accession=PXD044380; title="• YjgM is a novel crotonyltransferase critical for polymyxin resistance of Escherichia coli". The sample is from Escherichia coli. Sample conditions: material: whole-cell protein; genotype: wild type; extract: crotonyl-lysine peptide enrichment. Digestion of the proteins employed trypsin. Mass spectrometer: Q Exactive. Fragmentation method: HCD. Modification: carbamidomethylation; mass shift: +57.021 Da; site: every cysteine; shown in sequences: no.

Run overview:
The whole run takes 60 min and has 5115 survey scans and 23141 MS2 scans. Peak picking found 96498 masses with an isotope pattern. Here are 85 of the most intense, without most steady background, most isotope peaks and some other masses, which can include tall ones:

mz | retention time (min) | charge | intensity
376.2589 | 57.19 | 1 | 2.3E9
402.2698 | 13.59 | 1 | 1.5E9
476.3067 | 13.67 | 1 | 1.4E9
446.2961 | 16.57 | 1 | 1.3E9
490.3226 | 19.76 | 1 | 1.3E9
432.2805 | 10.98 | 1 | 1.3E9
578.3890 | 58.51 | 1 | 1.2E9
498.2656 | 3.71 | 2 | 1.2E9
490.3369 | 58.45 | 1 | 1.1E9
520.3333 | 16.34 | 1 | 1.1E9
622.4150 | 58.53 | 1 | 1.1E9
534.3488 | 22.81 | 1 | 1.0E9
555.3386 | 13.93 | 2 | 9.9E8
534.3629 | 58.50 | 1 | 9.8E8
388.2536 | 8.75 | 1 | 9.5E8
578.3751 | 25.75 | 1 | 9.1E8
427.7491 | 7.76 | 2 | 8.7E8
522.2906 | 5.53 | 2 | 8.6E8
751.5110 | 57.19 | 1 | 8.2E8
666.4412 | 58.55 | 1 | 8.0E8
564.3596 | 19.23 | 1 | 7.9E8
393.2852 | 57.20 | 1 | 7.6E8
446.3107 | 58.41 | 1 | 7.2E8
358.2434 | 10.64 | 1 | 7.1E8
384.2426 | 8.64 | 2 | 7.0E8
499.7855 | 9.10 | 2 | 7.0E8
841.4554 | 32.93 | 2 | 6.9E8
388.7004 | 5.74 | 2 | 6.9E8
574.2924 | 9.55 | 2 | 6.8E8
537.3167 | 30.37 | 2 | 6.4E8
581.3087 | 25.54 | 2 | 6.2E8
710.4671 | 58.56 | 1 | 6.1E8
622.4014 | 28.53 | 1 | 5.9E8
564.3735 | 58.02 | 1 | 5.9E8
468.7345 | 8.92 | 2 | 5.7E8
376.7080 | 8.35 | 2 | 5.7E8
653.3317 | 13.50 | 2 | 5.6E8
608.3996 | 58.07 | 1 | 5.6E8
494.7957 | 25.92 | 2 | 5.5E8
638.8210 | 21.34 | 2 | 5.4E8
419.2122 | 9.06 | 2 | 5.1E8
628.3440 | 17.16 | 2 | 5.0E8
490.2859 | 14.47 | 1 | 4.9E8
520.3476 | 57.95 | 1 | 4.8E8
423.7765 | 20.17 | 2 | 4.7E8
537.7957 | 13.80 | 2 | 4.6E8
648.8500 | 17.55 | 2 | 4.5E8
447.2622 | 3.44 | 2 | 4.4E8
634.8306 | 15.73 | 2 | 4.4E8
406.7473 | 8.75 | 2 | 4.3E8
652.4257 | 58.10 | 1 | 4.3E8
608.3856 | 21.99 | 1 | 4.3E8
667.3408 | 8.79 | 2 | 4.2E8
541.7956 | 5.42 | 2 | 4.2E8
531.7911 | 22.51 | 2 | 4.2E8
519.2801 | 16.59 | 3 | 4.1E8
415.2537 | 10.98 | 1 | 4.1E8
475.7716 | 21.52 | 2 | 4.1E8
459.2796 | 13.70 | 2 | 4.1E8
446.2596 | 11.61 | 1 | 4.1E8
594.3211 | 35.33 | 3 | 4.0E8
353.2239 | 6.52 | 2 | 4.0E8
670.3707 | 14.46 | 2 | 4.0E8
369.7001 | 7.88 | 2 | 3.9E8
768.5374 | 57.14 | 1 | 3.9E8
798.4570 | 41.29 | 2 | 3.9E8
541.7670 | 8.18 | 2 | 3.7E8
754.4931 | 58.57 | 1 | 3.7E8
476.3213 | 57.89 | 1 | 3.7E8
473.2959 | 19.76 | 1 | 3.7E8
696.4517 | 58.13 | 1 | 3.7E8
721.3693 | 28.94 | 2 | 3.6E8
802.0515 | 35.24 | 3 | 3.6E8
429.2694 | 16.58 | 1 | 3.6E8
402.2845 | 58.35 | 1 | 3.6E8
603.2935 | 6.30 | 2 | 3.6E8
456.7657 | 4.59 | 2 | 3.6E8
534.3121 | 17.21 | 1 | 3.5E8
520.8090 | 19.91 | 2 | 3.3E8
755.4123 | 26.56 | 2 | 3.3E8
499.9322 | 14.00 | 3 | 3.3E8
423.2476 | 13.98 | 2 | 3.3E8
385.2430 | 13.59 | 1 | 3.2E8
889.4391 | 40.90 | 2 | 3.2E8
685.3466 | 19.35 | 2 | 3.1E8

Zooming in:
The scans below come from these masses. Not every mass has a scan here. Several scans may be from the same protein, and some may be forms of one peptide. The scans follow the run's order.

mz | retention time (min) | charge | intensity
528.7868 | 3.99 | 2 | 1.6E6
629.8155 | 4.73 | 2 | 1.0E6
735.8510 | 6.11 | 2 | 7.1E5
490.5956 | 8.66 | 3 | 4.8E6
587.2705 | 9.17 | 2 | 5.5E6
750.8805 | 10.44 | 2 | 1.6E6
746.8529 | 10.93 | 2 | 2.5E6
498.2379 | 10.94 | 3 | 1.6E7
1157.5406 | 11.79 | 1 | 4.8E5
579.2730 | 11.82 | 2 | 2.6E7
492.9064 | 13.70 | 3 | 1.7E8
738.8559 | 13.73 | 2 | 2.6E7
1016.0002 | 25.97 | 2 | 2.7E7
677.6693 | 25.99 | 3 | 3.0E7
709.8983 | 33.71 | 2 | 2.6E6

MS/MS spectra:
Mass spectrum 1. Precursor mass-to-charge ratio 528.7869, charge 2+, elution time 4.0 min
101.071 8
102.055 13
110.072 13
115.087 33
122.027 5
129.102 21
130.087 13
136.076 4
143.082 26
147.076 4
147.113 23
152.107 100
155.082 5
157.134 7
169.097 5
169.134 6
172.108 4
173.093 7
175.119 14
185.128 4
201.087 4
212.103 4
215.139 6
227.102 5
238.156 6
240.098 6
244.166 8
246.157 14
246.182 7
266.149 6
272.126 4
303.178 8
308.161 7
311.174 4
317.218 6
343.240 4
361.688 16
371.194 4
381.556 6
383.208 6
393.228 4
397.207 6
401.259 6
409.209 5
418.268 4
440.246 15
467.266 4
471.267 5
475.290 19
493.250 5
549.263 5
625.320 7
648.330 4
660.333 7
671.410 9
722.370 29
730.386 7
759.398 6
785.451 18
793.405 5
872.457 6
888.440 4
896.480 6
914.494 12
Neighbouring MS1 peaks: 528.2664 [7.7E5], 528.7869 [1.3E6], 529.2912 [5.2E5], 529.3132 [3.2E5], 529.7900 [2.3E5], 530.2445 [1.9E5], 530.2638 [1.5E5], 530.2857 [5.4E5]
Match: AAENK[Crotonyl]GTAVK
How sure: high, 90%
Close rivals: n/a
Protein: Small ribosomal subunit protein uS7 (rpsG, P02359)
Marked peaks: 147.113 = y1, 246.182 = y2, 317.218 = y3, 418.268 = y4, 475.290 = y5, 671.410 = y6, 785.451 = y7, 393.228 = y7²⁺, 914.494 = y8, 143.082 = b2, 272.126 = b3, 129.102 = y1-H2O, 130.087 = y1-NH3, 896.480 = y8-H2O, 115.087 = a2, 102.055 = immonium E

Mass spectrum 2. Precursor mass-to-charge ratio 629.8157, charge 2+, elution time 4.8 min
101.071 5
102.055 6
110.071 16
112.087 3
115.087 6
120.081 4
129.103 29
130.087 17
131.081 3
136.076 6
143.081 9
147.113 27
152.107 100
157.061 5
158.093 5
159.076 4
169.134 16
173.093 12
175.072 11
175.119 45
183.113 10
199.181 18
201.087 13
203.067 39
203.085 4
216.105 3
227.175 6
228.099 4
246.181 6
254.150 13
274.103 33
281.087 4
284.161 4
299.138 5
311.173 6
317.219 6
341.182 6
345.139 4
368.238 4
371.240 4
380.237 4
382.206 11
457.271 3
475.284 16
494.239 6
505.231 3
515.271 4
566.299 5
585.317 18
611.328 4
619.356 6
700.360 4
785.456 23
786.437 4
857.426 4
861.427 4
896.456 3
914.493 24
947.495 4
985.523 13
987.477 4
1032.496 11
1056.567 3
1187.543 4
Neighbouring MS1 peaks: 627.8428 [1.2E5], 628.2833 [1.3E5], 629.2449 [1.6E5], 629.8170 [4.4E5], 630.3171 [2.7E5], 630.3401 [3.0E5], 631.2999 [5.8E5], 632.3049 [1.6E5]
Against scan 1, the neutral mass is about 202.06 Da heavier. The peaks in common include that scan's y1, y2, y3, y5, y7 and y8. Moved by the same mass: scan 1's b2 to 345.139 (b4 here).
Match: SDAAENK[Crotonyl]GTAVK
How sure: high, 90%
Close rivals: n/a
Protein: Small ribosomal subunit protein uS7 (rpsG, P02359)
Marked peaks: 147.113 = y1, 246.181 = y2, 317.219 = y3, 475.284 = y5, 785.456 = y7, 914.493 = y8, 985.523 = y9, 1056.567 = y10, 203.067 = b2, 274.103 = b3, 345.139 = b4, 129.103 = y1-H2O, 130.087 = y1-NH3, 457.271 = y5-H2O, 175.072 = a2, 102.055 = immonium E

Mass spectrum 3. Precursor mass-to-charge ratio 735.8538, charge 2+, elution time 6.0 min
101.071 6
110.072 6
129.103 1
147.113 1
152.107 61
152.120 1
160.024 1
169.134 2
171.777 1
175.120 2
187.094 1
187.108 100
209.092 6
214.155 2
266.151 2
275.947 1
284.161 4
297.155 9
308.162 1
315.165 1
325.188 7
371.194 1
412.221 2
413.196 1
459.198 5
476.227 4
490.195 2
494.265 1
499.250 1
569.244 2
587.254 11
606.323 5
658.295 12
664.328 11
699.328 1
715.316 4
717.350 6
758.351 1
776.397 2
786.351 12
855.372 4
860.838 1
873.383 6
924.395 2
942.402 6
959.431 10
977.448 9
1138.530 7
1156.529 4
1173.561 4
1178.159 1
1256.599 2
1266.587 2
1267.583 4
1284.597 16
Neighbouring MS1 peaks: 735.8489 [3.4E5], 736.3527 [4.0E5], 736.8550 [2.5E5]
Match: SFSHQAGASSK[Crotonyl]QPA
How sure: high, 90%
Close rivals: n/a
Protein: Small ribosomal subunit protein uS7 (rpsG, P02359)
Marked peaks: 187.108 = y2, 315.165 = y3, 459.198 = b4, 587.254 = b5, 658.295 = b6, 715.316 = b7, 786.351 = b8, 873.383 = b9, 1156.529 = b11, 1284.597 = b12, 297.155 = y3-H2O, 494.265 = y4-NH3, 569.244 = b5-H2O, 855.372 = b9-H2O, 942.402 = b10-H2O, 1138.530 = b11-H2O, 1266.587 = b12-H2O, 1267.583 = b12-NH3, 1256.599 = a12, 266.151 = internal SK[Crotonyl]-H2O, 284.161 = internal SK[Crotonyl], 325.188 = internal K[Crotonyl]Q, 371.194 = internal SSK[Crotonyl], 412.221 = internal SK[Crotonyl]Q, 499.250 = internal SSK[Crotonyl]Q, 101.071 = immonium Q, 110.072 = immonium H

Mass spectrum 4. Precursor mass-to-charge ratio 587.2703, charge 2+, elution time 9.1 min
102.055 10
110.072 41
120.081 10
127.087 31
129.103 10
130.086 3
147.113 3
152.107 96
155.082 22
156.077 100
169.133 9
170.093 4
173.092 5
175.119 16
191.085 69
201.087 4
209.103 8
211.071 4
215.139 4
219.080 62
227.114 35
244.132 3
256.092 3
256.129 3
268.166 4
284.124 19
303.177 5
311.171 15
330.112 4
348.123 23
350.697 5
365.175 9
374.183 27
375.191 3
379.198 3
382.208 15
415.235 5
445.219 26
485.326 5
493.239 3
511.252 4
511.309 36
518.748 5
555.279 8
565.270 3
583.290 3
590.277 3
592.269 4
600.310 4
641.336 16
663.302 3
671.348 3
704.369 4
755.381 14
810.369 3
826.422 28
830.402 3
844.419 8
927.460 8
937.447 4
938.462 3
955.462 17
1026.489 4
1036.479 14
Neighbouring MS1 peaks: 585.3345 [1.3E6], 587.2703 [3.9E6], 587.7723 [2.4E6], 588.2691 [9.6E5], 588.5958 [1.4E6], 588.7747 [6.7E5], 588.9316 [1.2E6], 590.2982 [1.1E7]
Match: M[Oxidation]AEANK[Crotonyl]AFAH
How sure: high, 90%
Close rivals: n/a
Protein: Small ribosomal subunit protein uS7 (rpsG, P02359)
Marked peaks: 156.077 = y1, 227.114 = y2, 374.183 = y3, 445.219 = y4, 641.336 = y5, 755.381 = y6, 826.422 = y7, 955.462 = y8, 219.080 = b2, 348.123 = b3, 209.103 = y2-H2O, 937.447 = y8-H2O, 155.082 = b2-CH4SO, 284.124 = b3-CH4SO, 330.112 = b3-H2O, 191.085 = a2, 173.092 = internal AE-CO, 201.087 = internal AE, 268.166 = internal K[Crotonyl]A, 311.171 = internal NK[Crotonyl], 382.208 = internal ANK[Crotonyl], 415.235 = internal K[Crotonyl]AF, 511.252 = internal EANK[Crotonyl], 102.055 = immonium E, 110.072 = immonium H, 120.081 = immonium F

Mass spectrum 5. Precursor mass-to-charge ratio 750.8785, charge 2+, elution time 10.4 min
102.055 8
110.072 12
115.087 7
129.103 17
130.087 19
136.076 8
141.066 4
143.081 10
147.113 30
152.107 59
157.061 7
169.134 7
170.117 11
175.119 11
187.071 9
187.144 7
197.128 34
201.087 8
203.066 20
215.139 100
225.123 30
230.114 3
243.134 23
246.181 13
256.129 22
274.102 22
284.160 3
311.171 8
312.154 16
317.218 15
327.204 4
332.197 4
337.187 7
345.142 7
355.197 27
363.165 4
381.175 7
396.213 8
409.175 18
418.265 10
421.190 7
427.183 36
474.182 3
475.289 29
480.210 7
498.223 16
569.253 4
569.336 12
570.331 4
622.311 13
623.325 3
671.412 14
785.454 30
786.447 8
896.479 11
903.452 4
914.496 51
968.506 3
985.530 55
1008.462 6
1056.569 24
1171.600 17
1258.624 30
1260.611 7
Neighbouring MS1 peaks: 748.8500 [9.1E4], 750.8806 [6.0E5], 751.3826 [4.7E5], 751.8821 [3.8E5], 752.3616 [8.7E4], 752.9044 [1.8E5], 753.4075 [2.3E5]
Against scan 2, the neutral mass is about 242.13 Da heavier. Recurring here: scan 2's y1, y2, y3, y5, y7, y8, y9 and y10.
Match: ELSDAAENK[Crotonyl]GTAVK
How sure: high, 90%
Close rivals: n/a
Protein: Small ribosomal subunit protein uS7 (rpsG, P02359)
Marked peaks: 147.113 = y1, 246.181 = y2, 317.218 = y3, 418.265 = y4, 475.289 = y5, 671.412 = y6, 785.454 = y7, 914.496 = y8, 985.530 = y9, 1056.569 = y10, 1171.600 = y11, 1258.624 = y12, 243.134 = b2, 129.103 = y1-H2O, 130.087 = y1-NH3, 896.479 = y8-H2O, 968.506 = y9-NH3, 225.123 = b2-H2O, 312.154 = b3-H2O, 427.183 = b4-H2O, 498.223 = b5-H2O, 569.253 = b6-H2O, 1008.462 = b9-H2O, 102.055 = a1, 215.139 = a2, 115.087 = internal AA-CO, 143.081 = internal AA, 187.071 = internal DA, 201.087 = internal AE, 203.066 = internal SD, 230.114 = internal GTA, 274.102 = internal SDA, 311.171 = internal NK[Crotonyl], 337.187 = internal K[Crotonyl]GT-H2O, 345.142 = internal SDAA, 355.197 = internal K[Crotonyl]GT

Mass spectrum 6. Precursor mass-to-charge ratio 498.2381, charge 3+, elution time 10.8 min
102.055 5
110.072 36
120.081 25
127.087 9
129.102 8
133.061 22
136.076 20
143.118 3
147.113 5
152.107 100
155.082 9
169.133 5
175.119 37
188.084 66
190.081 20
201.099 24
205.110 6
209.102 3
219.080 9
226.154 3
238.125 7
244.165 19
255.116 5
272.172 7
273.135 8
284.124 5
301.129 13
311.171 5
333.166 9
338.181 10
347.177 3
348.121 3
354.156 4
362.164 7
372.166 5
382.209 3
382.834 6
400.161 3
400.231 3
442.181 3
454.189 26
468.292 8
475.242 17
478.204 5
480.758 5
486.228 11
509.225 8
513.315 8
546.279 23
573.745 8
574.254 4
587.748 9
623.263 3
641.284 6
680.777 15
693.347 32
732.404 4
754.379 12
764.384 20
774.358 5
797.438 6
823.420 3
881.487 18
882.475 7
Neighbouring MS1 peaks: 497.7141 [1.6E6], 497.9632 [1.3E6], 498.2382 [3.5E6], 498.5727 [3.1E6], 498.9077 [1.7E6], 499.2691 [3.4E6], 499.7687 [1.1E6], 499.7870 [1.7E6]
Relative to scan 4, this peptide measures about 319.17 Da heavier. Recurring here: that scan's b2 and b3. Shifted by that mass: that scan's y1 to 475.242 (y3 here), y2 to 546.279 (y4 here), y3 to 693.347 (y5 here), y4 to 764.384 (y6 here).
Match: M[Oxidation]AEANK[Crotonyl]AFAHYR
How sure: very high, 99%
Close rivals: n/a
Protein: Small ribosomal subunit protein uS7 (rpsG, P02359)
Marked peaks: 175.119 = y1, 338.181 = y2, 475.242 = y3, 238.125 = y3²⁺, 546.279 = y4, 693.347 = y5, 347.177 = y5²⁺, 764.384 = y6, 480.758 = y7²⁺, 219.080 = b2, 348.121 = b3, 155.082 = b2-CH4SO, 284.124 = b3-CH4SO, 372.166 = internal AHY, 382.209 = internal ANK[Crotonyl], 102.055 = immonium E, 110.072 = immonium H, 120.081 = immonium F, 136.076 = immonium Y

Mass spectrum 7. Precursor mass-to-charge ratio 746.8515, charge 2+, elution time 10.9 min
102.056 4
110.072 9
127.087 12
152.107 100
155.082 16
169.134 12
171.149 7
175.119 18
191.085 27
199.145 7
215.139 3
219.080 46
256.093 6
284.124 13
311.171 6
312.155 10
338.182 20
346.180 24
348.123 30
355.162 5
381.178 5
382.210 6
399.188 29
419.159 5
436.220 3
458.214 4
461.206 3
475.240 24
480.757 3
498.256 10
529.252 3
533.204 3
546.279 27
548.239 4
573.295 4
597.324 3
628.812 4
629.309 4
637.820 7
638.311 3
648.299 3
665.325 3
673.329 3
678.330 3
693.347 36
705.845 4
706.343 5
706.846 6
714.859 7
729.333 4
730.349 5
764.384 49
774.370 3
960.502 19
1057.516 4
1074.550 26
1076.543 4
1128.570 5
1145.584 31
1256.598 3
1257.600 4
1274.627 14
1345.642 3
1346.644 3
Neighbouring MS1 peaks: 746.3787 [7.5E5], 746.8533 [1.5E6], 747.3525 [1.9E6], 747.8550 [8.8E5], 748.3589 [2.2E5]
Same neutral mass as scan 6, in a different charge state and at about the same time. Shared peaks include that scan's b3, y1, y2, y3, y4, y5, y6 and y7²⁺.
Match: M[Oxidation]AEANK[Crotonyl]AFAHYR
How sure: very high, 99%
Close rivals: n/a
Protein: Small ribosomal subunit protein uS7 (rpsG, P02359)
Marked peaks: 175.119 = y1, 338.182 = y2, 475.240 = y3, 546.279 = y4, 693.347 = y5, 764.384 = y6, 960.502 = y7, 480.757 = y7²⁺, 1074.550 = y8, 1145.584 = y9, 573.295 = y9²⁺, 1274.627 = y10, 637.820 = y10²⁺, 219.080 = b2, 348.123 = b3, 419.159 = b4, 533.204 = b5, 458.214 = y3-NH3, 529.252 = y4-NH3, 1057.516 = y8-NH3, 1257.600 = y10-NH3, 628.812 = y10-H2O²⁺, 629.309 = y10-NH3²⁺, 155.082 = b2-CH4SO, 284.124 = b3-CH4SO, 355.162 = b4-CH4SO, 665.325 = b6-CH4SO, 191.085 = a2, 714.859 = prec-CH4SO²⁺, 311.171 = internal NK[Crotonyl], 382.210 = internal ANK[Crotonyl], 102.056 = immonium E, 110.072 = immonium H

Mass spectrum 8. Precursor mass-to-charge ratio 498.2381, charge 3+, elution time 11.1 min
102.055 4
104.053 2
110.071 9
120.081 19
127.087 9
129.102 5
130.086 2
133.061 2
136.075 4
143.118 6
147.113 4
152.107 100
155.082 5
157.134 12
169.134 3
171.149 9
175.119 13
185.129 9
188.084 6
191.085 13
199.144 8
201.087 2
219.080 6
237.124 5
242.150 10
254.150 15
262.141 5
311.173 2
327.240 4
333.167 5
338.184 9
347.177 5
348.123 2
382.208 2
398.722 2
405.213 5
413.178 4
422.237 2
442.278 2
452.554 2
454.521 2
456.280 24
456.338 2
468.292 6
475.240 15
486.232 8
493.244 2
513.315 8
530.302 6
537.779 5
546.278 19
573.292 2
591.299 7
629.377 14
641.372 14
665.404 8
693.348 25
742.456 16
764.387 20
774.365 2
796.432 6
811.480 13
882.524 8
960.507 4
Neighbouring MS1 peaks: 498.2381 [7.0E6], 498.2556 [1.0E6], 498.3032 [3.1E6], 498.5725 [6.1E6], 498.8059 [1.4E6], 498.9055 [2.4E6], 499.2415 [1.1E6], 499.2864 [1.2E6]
The same precursor as scan 6 and at about the same time. Shared peaks include that scan's b3, y1, y2, y3, y4, y5, y5²⁺ and y6.
Match: M[Oxidation]AEANK[Crotonyl]AFAHYR
How sure: very high, 99%
Close rivals: n/a
Protein: Small ribosomal subunit protein uS7 (rpsG, P02359)
Marked peaks: 175.119 = y1, 338.184 = y2, 475.240 = y3, 546.278 = y4, 693.348 = y5, 347.177 = y5²⁺, 764.387 = y6, 960.507 = y7, 537.779 = y8²⁺, 573.292 = y9²⁺, 219.080 = b2, 348.123 = b3, 155.082 = b2-CH4SO, 191.085 = a2, 382.208 = internal ANK[Crotonyl], 102.055 = immonium E, 104.053 = immonium M, 110.071 = immonium H, 120.081 = immonium F, 136.075 = immonium Y

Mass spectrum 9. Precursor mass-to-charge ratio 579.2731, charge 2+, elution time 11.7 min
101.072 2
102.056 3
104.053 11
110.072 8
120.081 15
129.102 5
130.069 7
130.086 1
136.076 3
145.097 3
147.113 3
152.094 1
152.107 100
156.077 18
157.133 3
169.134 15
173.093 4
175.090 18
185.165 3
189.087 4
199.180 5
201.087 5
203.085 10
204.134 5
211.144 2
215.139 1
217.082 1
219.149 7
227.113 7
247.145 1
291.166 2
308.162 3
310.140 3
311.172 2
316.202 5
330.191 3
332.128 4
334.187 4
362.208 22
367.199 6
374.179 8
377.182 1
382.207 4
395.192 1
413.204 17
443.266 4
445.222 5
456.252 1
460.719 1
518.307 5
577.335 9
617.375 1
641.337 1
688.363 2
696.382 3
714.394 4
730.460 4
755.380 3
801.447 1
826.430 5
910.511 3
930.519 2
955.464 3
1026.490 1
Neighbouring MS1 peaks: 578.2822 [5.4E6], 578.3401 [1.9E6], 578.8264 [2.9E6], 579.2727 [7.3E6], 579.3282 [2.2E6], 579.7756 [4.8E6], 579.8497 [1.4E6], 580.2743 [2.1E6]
Compared with scan 4, this peptide measures about 15.99 Da lighter. The peaks in common include scan 4's y1, y2, y3, y4, y5, y6, y7 and y8. Moved by the same mass: scan 4's b2 to 203.085, b3 to 332.128.
Match: MAEANK[Crotonyl]AFAH
How sure: high, 90%
Close rivals: n/a
Protein: Small ribosomal subunit protein uS7 (rpsG, P02359)
Marked peaks: 156.077 = y1, 227.113 = y2, 374.179 = y3, 445.222 = y4, 641.337 = y5, 755.380 = y6, 826.430 = y7, 955.464 = y8, 1026.490 = y9, 203.085 = b2, 332.128 = b3, 175.090 = a2, 382.207 = internal ANK[Crotonyl], 102.056 = immonium E, 104.053 = immonium M, 110.072 = immonium H, 120.081 = immonium F

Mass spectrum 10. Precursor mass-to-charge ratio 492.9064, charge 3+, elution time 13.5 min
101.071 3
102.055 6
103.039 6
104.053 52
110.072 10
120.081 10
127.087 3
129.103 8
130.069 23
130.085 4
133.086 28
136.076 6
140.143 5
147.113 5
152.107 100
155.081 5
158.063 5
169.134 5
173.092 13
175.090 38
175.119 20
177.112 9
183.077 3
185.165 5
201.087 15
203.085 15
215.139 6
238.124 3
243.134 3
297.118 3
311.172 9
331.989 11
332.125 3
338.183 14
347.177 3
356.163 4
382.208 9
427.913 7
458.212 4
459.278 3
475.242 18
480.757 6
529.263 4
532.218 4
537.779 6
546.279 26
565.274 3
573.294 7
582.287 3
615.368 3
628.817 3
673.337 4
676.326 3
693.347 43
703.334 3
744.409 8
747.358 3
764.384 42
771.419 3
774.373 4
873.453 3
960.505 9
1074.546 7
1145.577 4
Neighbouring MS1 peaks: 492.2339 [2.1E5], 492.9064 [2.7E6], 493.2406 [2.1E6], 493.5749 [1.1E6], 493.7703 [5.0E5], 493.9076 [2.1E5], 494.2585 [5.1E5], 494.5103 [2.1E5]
Relative to scan 7, this peptide measures about 15.99 Da lighter. Shared peaks include that scan's y4, y5, y6, y7, y7²⁺, y8, y9 and y9²⁺. Shifted by that mass: that scan's b2 to 203.085, b3 to 332.125.
Match: MAEANK[Crotonyl]AFAHYR
How sure: very high, 99%
Close rivals: n/a
Protein: Small ribosomal subunit protein uS7 (rpsG, P02359)
Marked peaks: 175.119 = y1, 338.183 = y2, 475.242 = y3, 238.124 = y3²⁺, 546.279 = y4, 693.347 = y5, 347.177 = y5²⁺, 764.384 = y6, 960.505 = y7, 480.757 = y7²⁺, 1074.546 = y8, 537.779 = y8²⁺, 1145.577 = y9, 573.294 = y9²⁺, 673.337 = y11²⁺, 203.085 = b2, 332.125 = b3, 458.212 = y3-NH3, 676.326 = y5-NH3, 747.358 = y6-NH3, 529.263 = y8-NH3²⁺, 628.817 = y10-H2O²⁺, 175.090 = a2, 173.092 = internal AE-CO, 183.077 = internal AE-H2O, 201.087 = internal AE, 311.172 = internal NK[Crotonyl], 382.208 = internal ANK[Crotonyl], 102.055 = immonium E, 104.053 = immonium M, 110.072 = immonium H, 120.081 = immonium F, 136.076 = immonium Y

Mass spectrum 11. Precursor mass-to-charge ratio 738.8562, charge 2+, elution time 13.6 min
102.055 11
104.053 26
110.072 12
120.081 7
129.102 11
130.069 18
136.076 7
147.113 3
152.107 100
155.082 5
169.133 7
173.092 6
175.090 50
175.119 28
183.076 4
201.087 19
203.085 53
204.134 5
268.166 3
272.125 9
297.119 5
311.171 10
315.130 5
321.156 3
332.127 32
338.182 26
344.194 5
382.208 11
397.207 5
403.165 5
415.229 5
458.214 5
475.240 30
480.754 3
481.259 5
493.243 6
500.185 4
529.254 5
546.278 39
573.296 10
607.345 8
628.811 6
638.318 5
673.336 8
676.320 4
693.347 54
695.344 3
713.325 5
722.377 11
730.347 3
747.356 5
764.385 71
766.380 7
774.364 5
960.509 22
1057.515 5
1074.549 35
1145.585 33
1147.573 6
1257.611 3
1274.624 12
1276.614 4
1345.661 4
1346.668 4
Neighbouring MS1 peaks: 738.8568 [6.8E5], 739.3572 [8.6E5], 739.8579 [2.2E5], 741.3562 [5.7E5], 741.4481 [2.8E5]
Same neutral mass as scan 10, in a different charge state and at about the same time. Shared peaks include scan 10's y5, y6, y7, y7²⁺, y8, y9, y9²⁺ and y11²⁺.
Match: MAEANK[Crotonyl]AFAHYR
How sure: very high, 99%
Close rivals: n/a
Protein: Small ribosomal subunit protein uS7 (rpsG, P02359)
Marked peaks: 175.119 = y1, 338.182 = y2, 475.240 = y3, 546.278 = y4, 693.347 = y5, 764.385 = y6, 960.509 = y7, 480.754 = y7²⁺, 1074.549 = y8, 1145.585 = y9, 573.296 = y9²⁺, 1274.624 = y10, 1345.661 = y11, 673.336 = y11²⁺, 203.085 = b2, 332.127 = b3, 403.165 = b4, 713.325 = b6, 321.156 = y2-NH3, 458.214 = y3-NH3, 529.254 = y4-NH3, 676.320 = y5-NH3, 747.356 = y6-NH3, 1057.515 = y8-NH3, 1257.611 = y10-NH3, 628.811 = y10-H2O²⁺, 500.185 = b5-NH3, 175.090 = a2, 730.347 = prec-NH3²⁺, 173.092 = internal AE-CO, 183.076 = internal AE-H2O, 201.087 = internal AE, 268.166 = internal K[Crotonyl]A, 272.125 = internal AEA, 297.119 = internal EAN-H2O, 311.171 = internal NK[Crotonyl], 315.130 = internal EAN, 382.208 = internal ANK[Crotonyl], 102.055 = immonium E, 104.053 = immonium M, 110.072 = immonium H, 120.081 = immonium F, 136.076 = immonium Y, 1346.668 = y11 isotope

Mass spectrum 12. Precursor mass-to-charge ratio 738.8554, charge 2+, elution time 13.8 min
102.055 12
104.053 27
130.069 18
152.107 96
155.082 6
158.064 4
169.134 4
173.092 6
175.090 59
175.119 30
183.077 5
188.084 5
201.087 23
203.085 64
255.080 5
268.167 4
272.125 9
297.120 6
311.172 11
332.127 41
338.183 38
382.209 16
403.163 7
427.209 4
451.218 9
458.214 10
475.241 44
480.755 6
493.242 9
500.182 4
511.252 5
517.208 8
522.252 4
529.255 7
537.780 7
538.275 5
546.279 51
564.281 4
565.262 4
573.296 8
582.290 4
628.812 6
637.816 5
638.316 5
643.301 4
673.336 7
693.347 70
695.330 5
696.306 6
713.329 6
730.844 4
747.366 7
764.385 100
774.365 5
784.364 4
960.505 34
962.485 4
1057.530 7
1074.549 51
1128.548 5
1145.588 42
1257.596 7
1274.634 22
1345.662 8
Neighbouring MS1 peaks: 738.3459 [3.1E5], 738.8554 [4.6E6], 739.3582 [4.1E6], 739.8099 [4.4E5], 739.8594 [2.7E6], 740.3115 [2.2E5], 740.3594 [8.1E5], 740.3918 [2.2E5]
The same neutral mass as scan 10, at another charge and at about the same time. The peaks in common include scan 10's y6, y7, y7²⁺, y8, y8²⁺, y9, y9²⁺ and y11²⁺.
Match: MAEANK[Crotonyl]AFAHYR
How sure: very high, 99%
Close rivals: n/a
Protein: Small ribosomal subunit protein uS7 (rpsG, P02359)
Marked peaks: 175.119 = y1, 338.183 = y2, 475.241 = y3, 546.279 = y4, 693.347 = y5, 764.385 = y6, 960.505 = y7, 480.755 = y7²⁺, 1074.549 = y8, 537.780 = y8²⁺, 1145.588 = y9, 573.296 = y9²⁺, 1274.634 = y10, 637.816 = y10²⁺, 1345.662 = y11, 673.336 = y11²⁺, 203.085 = b2, 332.127 = b3, 403.163 = b4, 517.208 = b5, 713.329 = b6, 784.364 = b7, 458.214 = y3-NH3, 529.255 = y4-NH3, 1057.530 = y8-NH3, 1257.596 = y10-NH3, 628.812 = y10-H2O²⁺, 500.182 = b5-NH3, 696.306 = b6-NH3, 175.090 = a2, 173.092 = internal AE-CO, 183.077 = internal AE-H2O, 201.087 = internal AE, 268.167 = internal K[Crotonyl]A, 272.125 = internal AEA, 311.172 = internal NK[Crotonyl], 382.209 = internal ANK[Crotonyl], 427.209 = internal AFAH, 511.252 = internal EANK[Crotonyl], 102.055 = immonium E, 104.053 = immonium M, 638.316 = y10²⁺ isotope

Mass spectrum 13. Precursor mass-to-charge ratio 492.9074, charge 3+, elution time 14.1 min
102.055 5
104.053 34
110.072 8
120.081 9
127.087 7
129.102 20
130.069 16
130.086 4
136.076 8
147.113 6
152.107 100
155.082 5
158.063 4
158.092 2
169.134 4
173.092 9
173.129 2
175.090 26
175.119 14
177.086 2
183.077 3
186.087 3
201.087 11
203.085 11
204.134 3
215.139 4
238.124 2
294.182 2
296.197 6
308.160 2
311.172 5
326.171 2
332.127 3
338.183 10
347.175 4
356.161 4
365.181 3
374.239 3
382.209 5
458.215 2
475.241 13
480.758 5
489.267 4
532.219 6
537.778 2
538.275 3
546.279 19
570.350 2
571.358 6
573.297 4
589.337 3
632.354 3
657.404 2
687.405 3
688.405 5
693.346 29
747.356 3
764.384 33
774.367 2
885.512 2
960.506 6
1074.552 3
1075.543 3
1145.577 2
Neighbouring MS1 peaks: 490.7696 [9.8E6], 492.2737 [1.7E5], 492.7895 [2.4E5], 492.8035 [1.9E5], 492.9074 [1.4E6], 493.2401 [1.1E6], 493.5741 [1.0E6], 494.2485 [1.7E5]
Same neutral mass as scan 11, in a different charge state. Recurring here: that scan's y4, y5, y6, y7, y7²⁺, y8, y9 and y9²⁺.
Match: MAEANK[Crotonyl]AFAHYR
How sure: very high, 99%
Close rivals: n/a
Protein: Small ribosomal subunit protein uS7 (rpsG, P02359)
Marked peaks: 175.119 = y1, 338.183 = y2, 475.241 = y3, 238.124 = y3²⁺, 546.279 = y4, 693.346 = y5, 347.175 = y5²⁺, 764.384 = y6, 960.506 = y7, 480.758 = y7²⁺, 1074.552 = y8, 537.778 = y8²⁺, 1145.577 = y9, 573.297 = y9²⁺, 203.085 = b2, 332.127 = b3, 158.092 = y1-NH3, 458.215 = y3-NH3, 747.356 = y6-NH3, 175.090 = a2, 173.092 = internal AE-CO, 183.077 = internal AE-H2O, 186.087 = internal AN, 201.087 = internal AE, 311.172 = internal NK[Crotonyl], 382.209 = internal ANK[Crotonyl], 102.055 = immonium E, 104.053 = immonium M, 110.072 = immonium H, 120.081 = immonium F, 136.076 = immonium Y

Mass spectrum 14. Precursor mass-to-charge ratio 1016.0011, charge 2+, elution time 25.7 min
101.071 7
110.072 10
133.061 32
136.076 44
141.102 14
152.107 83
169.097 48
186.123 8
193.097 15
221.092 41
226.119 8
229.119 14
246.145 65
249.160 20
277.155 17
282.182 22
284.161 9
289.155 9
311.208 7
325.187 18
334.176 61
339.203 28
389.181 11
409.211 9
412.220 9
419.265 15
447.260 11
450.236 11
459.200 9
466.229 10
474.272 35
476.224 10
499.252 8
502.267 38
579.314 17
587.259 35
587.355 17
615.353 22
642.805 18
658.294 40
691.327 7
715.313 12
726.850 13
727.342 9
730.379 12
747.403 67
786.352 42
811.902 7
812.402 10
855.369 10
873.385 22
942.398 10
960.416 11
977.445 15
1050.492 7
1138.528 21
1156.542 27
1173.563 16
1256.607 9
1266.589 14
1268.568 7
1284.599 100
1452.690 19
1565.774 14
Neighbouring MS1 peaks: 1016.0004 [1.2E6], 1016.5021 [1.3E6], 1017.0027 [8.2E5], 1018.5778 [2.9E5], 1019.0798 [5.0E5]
Against scan 3, this peptide measures about 560.29 Da heavier. Recurring here: that scan's b4, b5, b6, b7, b8, b9, b11 and b12. Shifted by that mass: that scan's y2 to 747.403 (y7 here).
Match: SFSHQAGASSK[Crotonyl]QPALGYLN
How sure: very high, 99%
Close rivals: n/a
Protein: Small ribosomal subunit protein uS7 (rpsG, P02359)
Marked peaks: 133.061 = y1, 246.145 = y2, 409.211 = y3, 466.229 = y4, 579.314 = y5, 747.403 = y7, 459.200 = b4, 587.259 = b5, 658.294 = b6, 715.313 = b7, 786.352 = b8, 873.385 = b9, 960.416 = b10, 1156.542 = b11, 1284.599 = b12, 642.805 = b12²⁺, 691.327 = b13²⁺, 1452.690 = b14, 726.850 = b14²⁺, 1565.774 = b15, 811.902 = b16²⁺, 229.119 = y2-NH3, 730.379 = y7-NH3, 855.369 = b9-H2O, 942.398 = b10-H2O, 1138.528 = b11-H2O, 1266.589 = b12-H2O, 1256.607 = a12, 141.102 = internal PA-CO, 169.097 = internal PA, 193.097 = internal GY-CO, 221.092 = internal GY, 226.119 = internal QP, 249.160 = internal YL-CO, 277.155 = internal YL, 282.182 = internal PAL, 284.161 = internal SK[Crotonyl], 325.187 = internal K[Crotonyl]Q, 334.176 = internal LGY, 339.203 = internal PALG, 412.220 = internal SK[Crotonyl]Q, 447.260 = internal LGYL, 499.252 = internal SSK[Crotonyl]Q, 502.267 = internal PALGY, 615.353 = internal PALGYL, 101.071 = immonium Q, 110.072 = immonium H, 136.076 = immonium Y, 812.402 = b16²⁺ isotope

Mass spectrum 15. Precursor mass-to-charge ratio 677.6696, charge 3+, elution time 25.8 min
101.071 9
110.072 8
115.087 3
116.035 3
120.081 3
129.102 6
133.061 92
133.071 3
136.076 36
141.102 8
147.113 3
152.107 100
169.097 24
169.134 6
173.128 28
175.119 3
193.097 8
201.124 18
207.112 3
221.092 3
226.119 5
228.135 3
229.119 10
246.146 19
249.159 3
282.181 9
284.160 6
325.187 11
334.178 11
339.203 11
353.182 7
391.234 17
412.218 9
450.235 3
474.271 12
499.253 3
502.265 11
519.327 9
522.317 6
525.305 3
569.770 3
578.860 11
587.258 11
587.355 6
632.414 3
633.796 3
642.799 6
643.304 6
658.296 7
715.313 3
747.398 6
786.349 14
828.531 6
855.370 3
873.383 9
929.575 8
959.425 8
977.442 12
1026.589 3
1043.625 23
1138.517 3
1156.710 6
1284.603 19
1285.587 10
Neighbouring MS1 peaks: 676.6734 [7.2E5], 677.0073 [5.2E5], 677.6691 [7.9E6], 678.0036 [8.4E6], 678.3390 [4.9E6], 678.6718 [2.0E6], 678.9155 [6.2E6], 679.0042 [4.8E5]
Same neutral mass as scan 14, at another charge and at about the same time. Recurring here: scan 14's b7, b8, b9, b12, b12²⁺, y1, y2 and y7.
Match: SFSHQAGASSK[Crotonyl]QPALGYLN
How sure: high, 90%
Close rivals: n/a
Protein: Small ribosomal subunit protein uS7 (rpsG, P02359)
Marked peaks: 133.061 = y1, 246.146 = y2, 747.398 = y7, 587.258 = b5, 658.296 = b6, 715.313 = b7, 786.349 = b8, 873.383 = b9, 1284.603 = b12, 642.799 = b12²⁺, 116.035 = y1-NH3, 228.135 = y2-H2O, 229.119 = y2-NH3, 855.370 = b9-H2O, 1138.517 = b11-H2O, 569.770 = b11-H2O²⁺, 633.796 = b12-H2O²⁺, 207.112 = a2, 282.181 = internal PAL, 334.178 = internal LGY, 339.203 = internal PALG, 412.218 = internal SK[Crotonyl]Q, 499.253 = internal SSK[Crotonyl]Q, 502.265 = internal PALGY, 101.071 = immonium Q, 110.072 = immonium H, 120.081 = immonium F, 136.076 = immonium Y, 643.304 = b12²⁺ isotope

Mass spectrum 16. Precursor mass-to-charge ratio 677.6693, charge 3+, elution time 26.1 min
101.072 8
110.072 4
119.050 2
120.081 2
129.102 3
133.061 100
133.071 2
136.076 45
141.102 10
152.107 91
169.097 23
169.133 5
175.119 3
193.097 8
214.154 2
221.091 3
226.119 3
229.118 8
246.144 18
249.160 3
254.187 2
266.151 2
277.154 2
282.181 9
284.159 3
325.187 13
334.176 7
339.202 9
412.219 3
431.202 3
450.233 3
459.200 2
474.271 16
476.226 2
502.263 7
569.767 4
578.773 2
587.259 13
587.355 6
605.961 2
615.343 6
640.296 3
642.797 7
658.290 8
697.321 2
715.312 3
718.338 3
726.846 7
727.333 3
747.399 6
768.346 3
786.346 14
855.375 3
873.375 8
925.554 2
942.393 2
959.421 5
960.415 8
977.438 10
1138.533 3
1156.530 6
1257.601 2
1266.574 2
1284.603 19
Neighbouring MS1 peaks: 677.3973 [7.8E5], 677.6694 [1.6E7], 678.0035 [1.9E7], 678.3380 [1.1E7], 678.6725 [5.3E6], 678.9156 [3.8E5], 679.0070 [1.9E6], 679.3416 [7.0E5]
The same precursor as scan 15 and at about the same time. Recurring here: that scan's b7, b8, b9, b12, b12²⁺, y1, y2 and y7.
Match: SFSHQAGASSK[Crotonyl]QPALGYLN
How sure: very high, 99%
Close rivals: n/a
Protein: Small ribosomal subunit protein uS7 (rpsG, P02359)
Marked peaks: 133.061 = y1, 246.144 = y2, 747.399 = y7, 459.200 = b4, 587.259 = b5, 658.290 = b6, 715.312 = b7, 786.346 = b8, 873.375 = b9, 960.415 = b10, 1156.530 = b11, 578.773 = b11²⁺, 1284.603 = b12, 642.797 = b12²⁺, 726.846 = b14²⁺, 229.118 = y2-NH3, 640.296 = b6-H2O, 768.346 = b8-H2O, 855.375 = b9-H2O, 942.393 = b10-H2O, 1138.533 = b11-H2O, 569.767 = b11-H2O²⁺, 1266.574 = b12-H2O, 718.338 = b14-NH3²⁺, 431.202 = a4, 141.102 = internal PA-CO, 169.097 = internal PA, 193.097 = internal GY-CO, 221.091 = internal GY, 226.119 = internal QP, 249.160 = internal YL-CO, 266.151 = internal SK[Crotonyl]-H2O, 277.154 = internal YL, 282.181 = internal PAL, 284.159 = internal SK[Crotonyl], 325.187 = internal K[Crotonyl]Q, 334.176 = internal LGY, 339.202 = internal PALG, 412.219 = internal SK[Crotonyl]Q, 502.263 = internal PALGY, 101.072 = immonium Q, 110.072 = immonium H, 120.081 = immonium F, 136.076 = immonium Y

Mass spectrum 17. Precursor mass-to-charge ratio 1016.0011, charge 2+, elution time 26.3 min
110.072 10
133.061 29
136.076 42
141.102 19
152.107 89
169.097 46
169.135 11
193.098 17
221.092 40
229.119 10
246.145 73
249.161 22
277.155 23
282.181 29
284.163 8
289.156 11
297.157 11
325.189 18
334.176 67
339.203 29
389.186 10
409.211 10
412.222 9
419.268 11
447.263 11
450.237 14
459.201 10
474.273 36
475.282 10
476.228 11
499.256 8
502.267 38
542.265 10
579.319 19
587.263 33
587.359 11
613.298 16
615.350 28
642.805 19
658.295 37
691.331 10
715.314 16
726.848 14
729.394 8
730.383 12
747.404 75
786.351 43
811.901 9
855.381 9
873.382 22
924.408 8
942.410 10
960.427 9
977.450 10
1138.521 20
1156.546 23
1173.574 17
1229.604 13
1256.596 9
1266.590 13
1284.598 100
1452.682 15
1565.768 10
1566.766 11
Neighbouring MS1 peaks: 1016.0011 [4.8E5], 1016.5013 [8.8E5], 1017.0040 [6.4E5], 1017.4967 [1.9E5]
Same precursor as scan 14. Recurring here: that scan's b14²⁺, b15, b16²⁺, y1, y2, y3, y5 and y7.
Match: SFSHQAGASSK[Crotonyl]QPALGYLN
How sure: very high, 99%
Close rivals: n/a
Protein: Small ribosomal subunit protein uS7 (rpsG, P02359)
Marked peaks: 133.061 = y1, 246.145 = y2, 409.211 = y3, 579.319 = y5, 747.404 = y7, 459.201 = b4, 587.263 = b5, 658.295 = b6, 715.314 = b7, 786.351 = b8, 873.382 = b9, 960.427 = b10, 1156.546 = b11, 1284.598 = b12, 642.805 = b12²⁺, 691.331 = b13²⁺, 1452.682 = b14, 726.848 = b14²⁺, 1565.768 = b15, 811.901 = b16²⁺, 229.119 = y2-NH3, 730.383 = y7-NH3, 855.381 = b9-H2O, 942.410 = b10-H2O, 1138.521 = b11-H2O, 1266.590 = b12-H2O, 1256.596 = a12, 141.102 = internal PA-CO, 169.097 = internal PA, 193.098 = internal GY-CO, 221.092 = internal GY, 249.161 = internal YL-CO, 277.155 = internal YL, 282.181 = internal PAL, 284.163 = internal SK[Crotonyl], 297.157 = internal QPA, 325.189 = internal K[Crotonyl]Q, 334.176 = internal LGY, 339.203 = internal PALG, 412.222 = internal SK[Crotonyl]Q, 447.263 = internal LGYL, 502.267 = internal PALGY, 615.350 = internal PALGYL, 110.072 = immonium H, 136.076 = immonium Y, 1566.766 = b15 isotope

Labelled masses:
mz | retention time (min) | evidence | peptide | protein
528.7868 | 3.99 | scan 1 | AAENK[Crotonyl]GTAVK | rpsG
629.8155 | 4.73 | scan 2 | SDAAENK[Crotonyl]GTAVK | rpsG
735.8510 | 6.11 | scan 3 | SFSHQAGASSK[Crotonyl]QPA | rpsG
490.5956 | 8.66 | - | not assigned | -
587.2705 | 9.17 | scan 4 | M[Oxidation]AEANK[Crotonyl]AFAH | rpsG
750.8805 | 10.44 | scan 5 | ELSDAAENK[Crotonyl]GTAVK | rpsG
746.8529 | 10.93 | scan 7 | M[Oxidation]AEANK[Crotonyl]AFAHYR | rpsG
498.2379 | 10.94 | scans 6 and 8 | M[Oxidation]AEANK[Crotonyl]AFAHYR | rpsG
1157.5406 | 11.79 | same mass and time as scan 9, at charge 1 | MAEANK[Crotonyl]AFAH | rpsG
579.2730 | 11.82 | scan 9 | MAEANK[Crotonyl]AFAH | rpsG
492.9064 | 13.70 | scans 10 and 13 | MAEANK[Crotonyl]AFAHYR | rpsG
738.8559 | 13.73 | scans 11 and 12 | MAEANK[Crotonyl]AFAHYR | rpsG
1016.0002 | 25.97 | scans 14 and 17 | SFSHQAGASSK[Crotonyl]QPALGYLN | rpsG
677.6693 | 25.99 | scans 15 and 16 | SFSHQAGASSK[Crotonyl]QPALGYLN | rpsG
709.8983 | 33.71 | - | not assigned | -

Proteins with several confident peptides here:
- Scans 1, 2, 3, 4, 5, 6, 7, 8, 9, 10, 11, 12, 13, 14, 15, 16 and 17: 7 peptides of Small ribosomal subunit protein uS7 (rpsG, P02359). These scans cover residues 123-136, 144-155 and 161-179 of its 179 residues.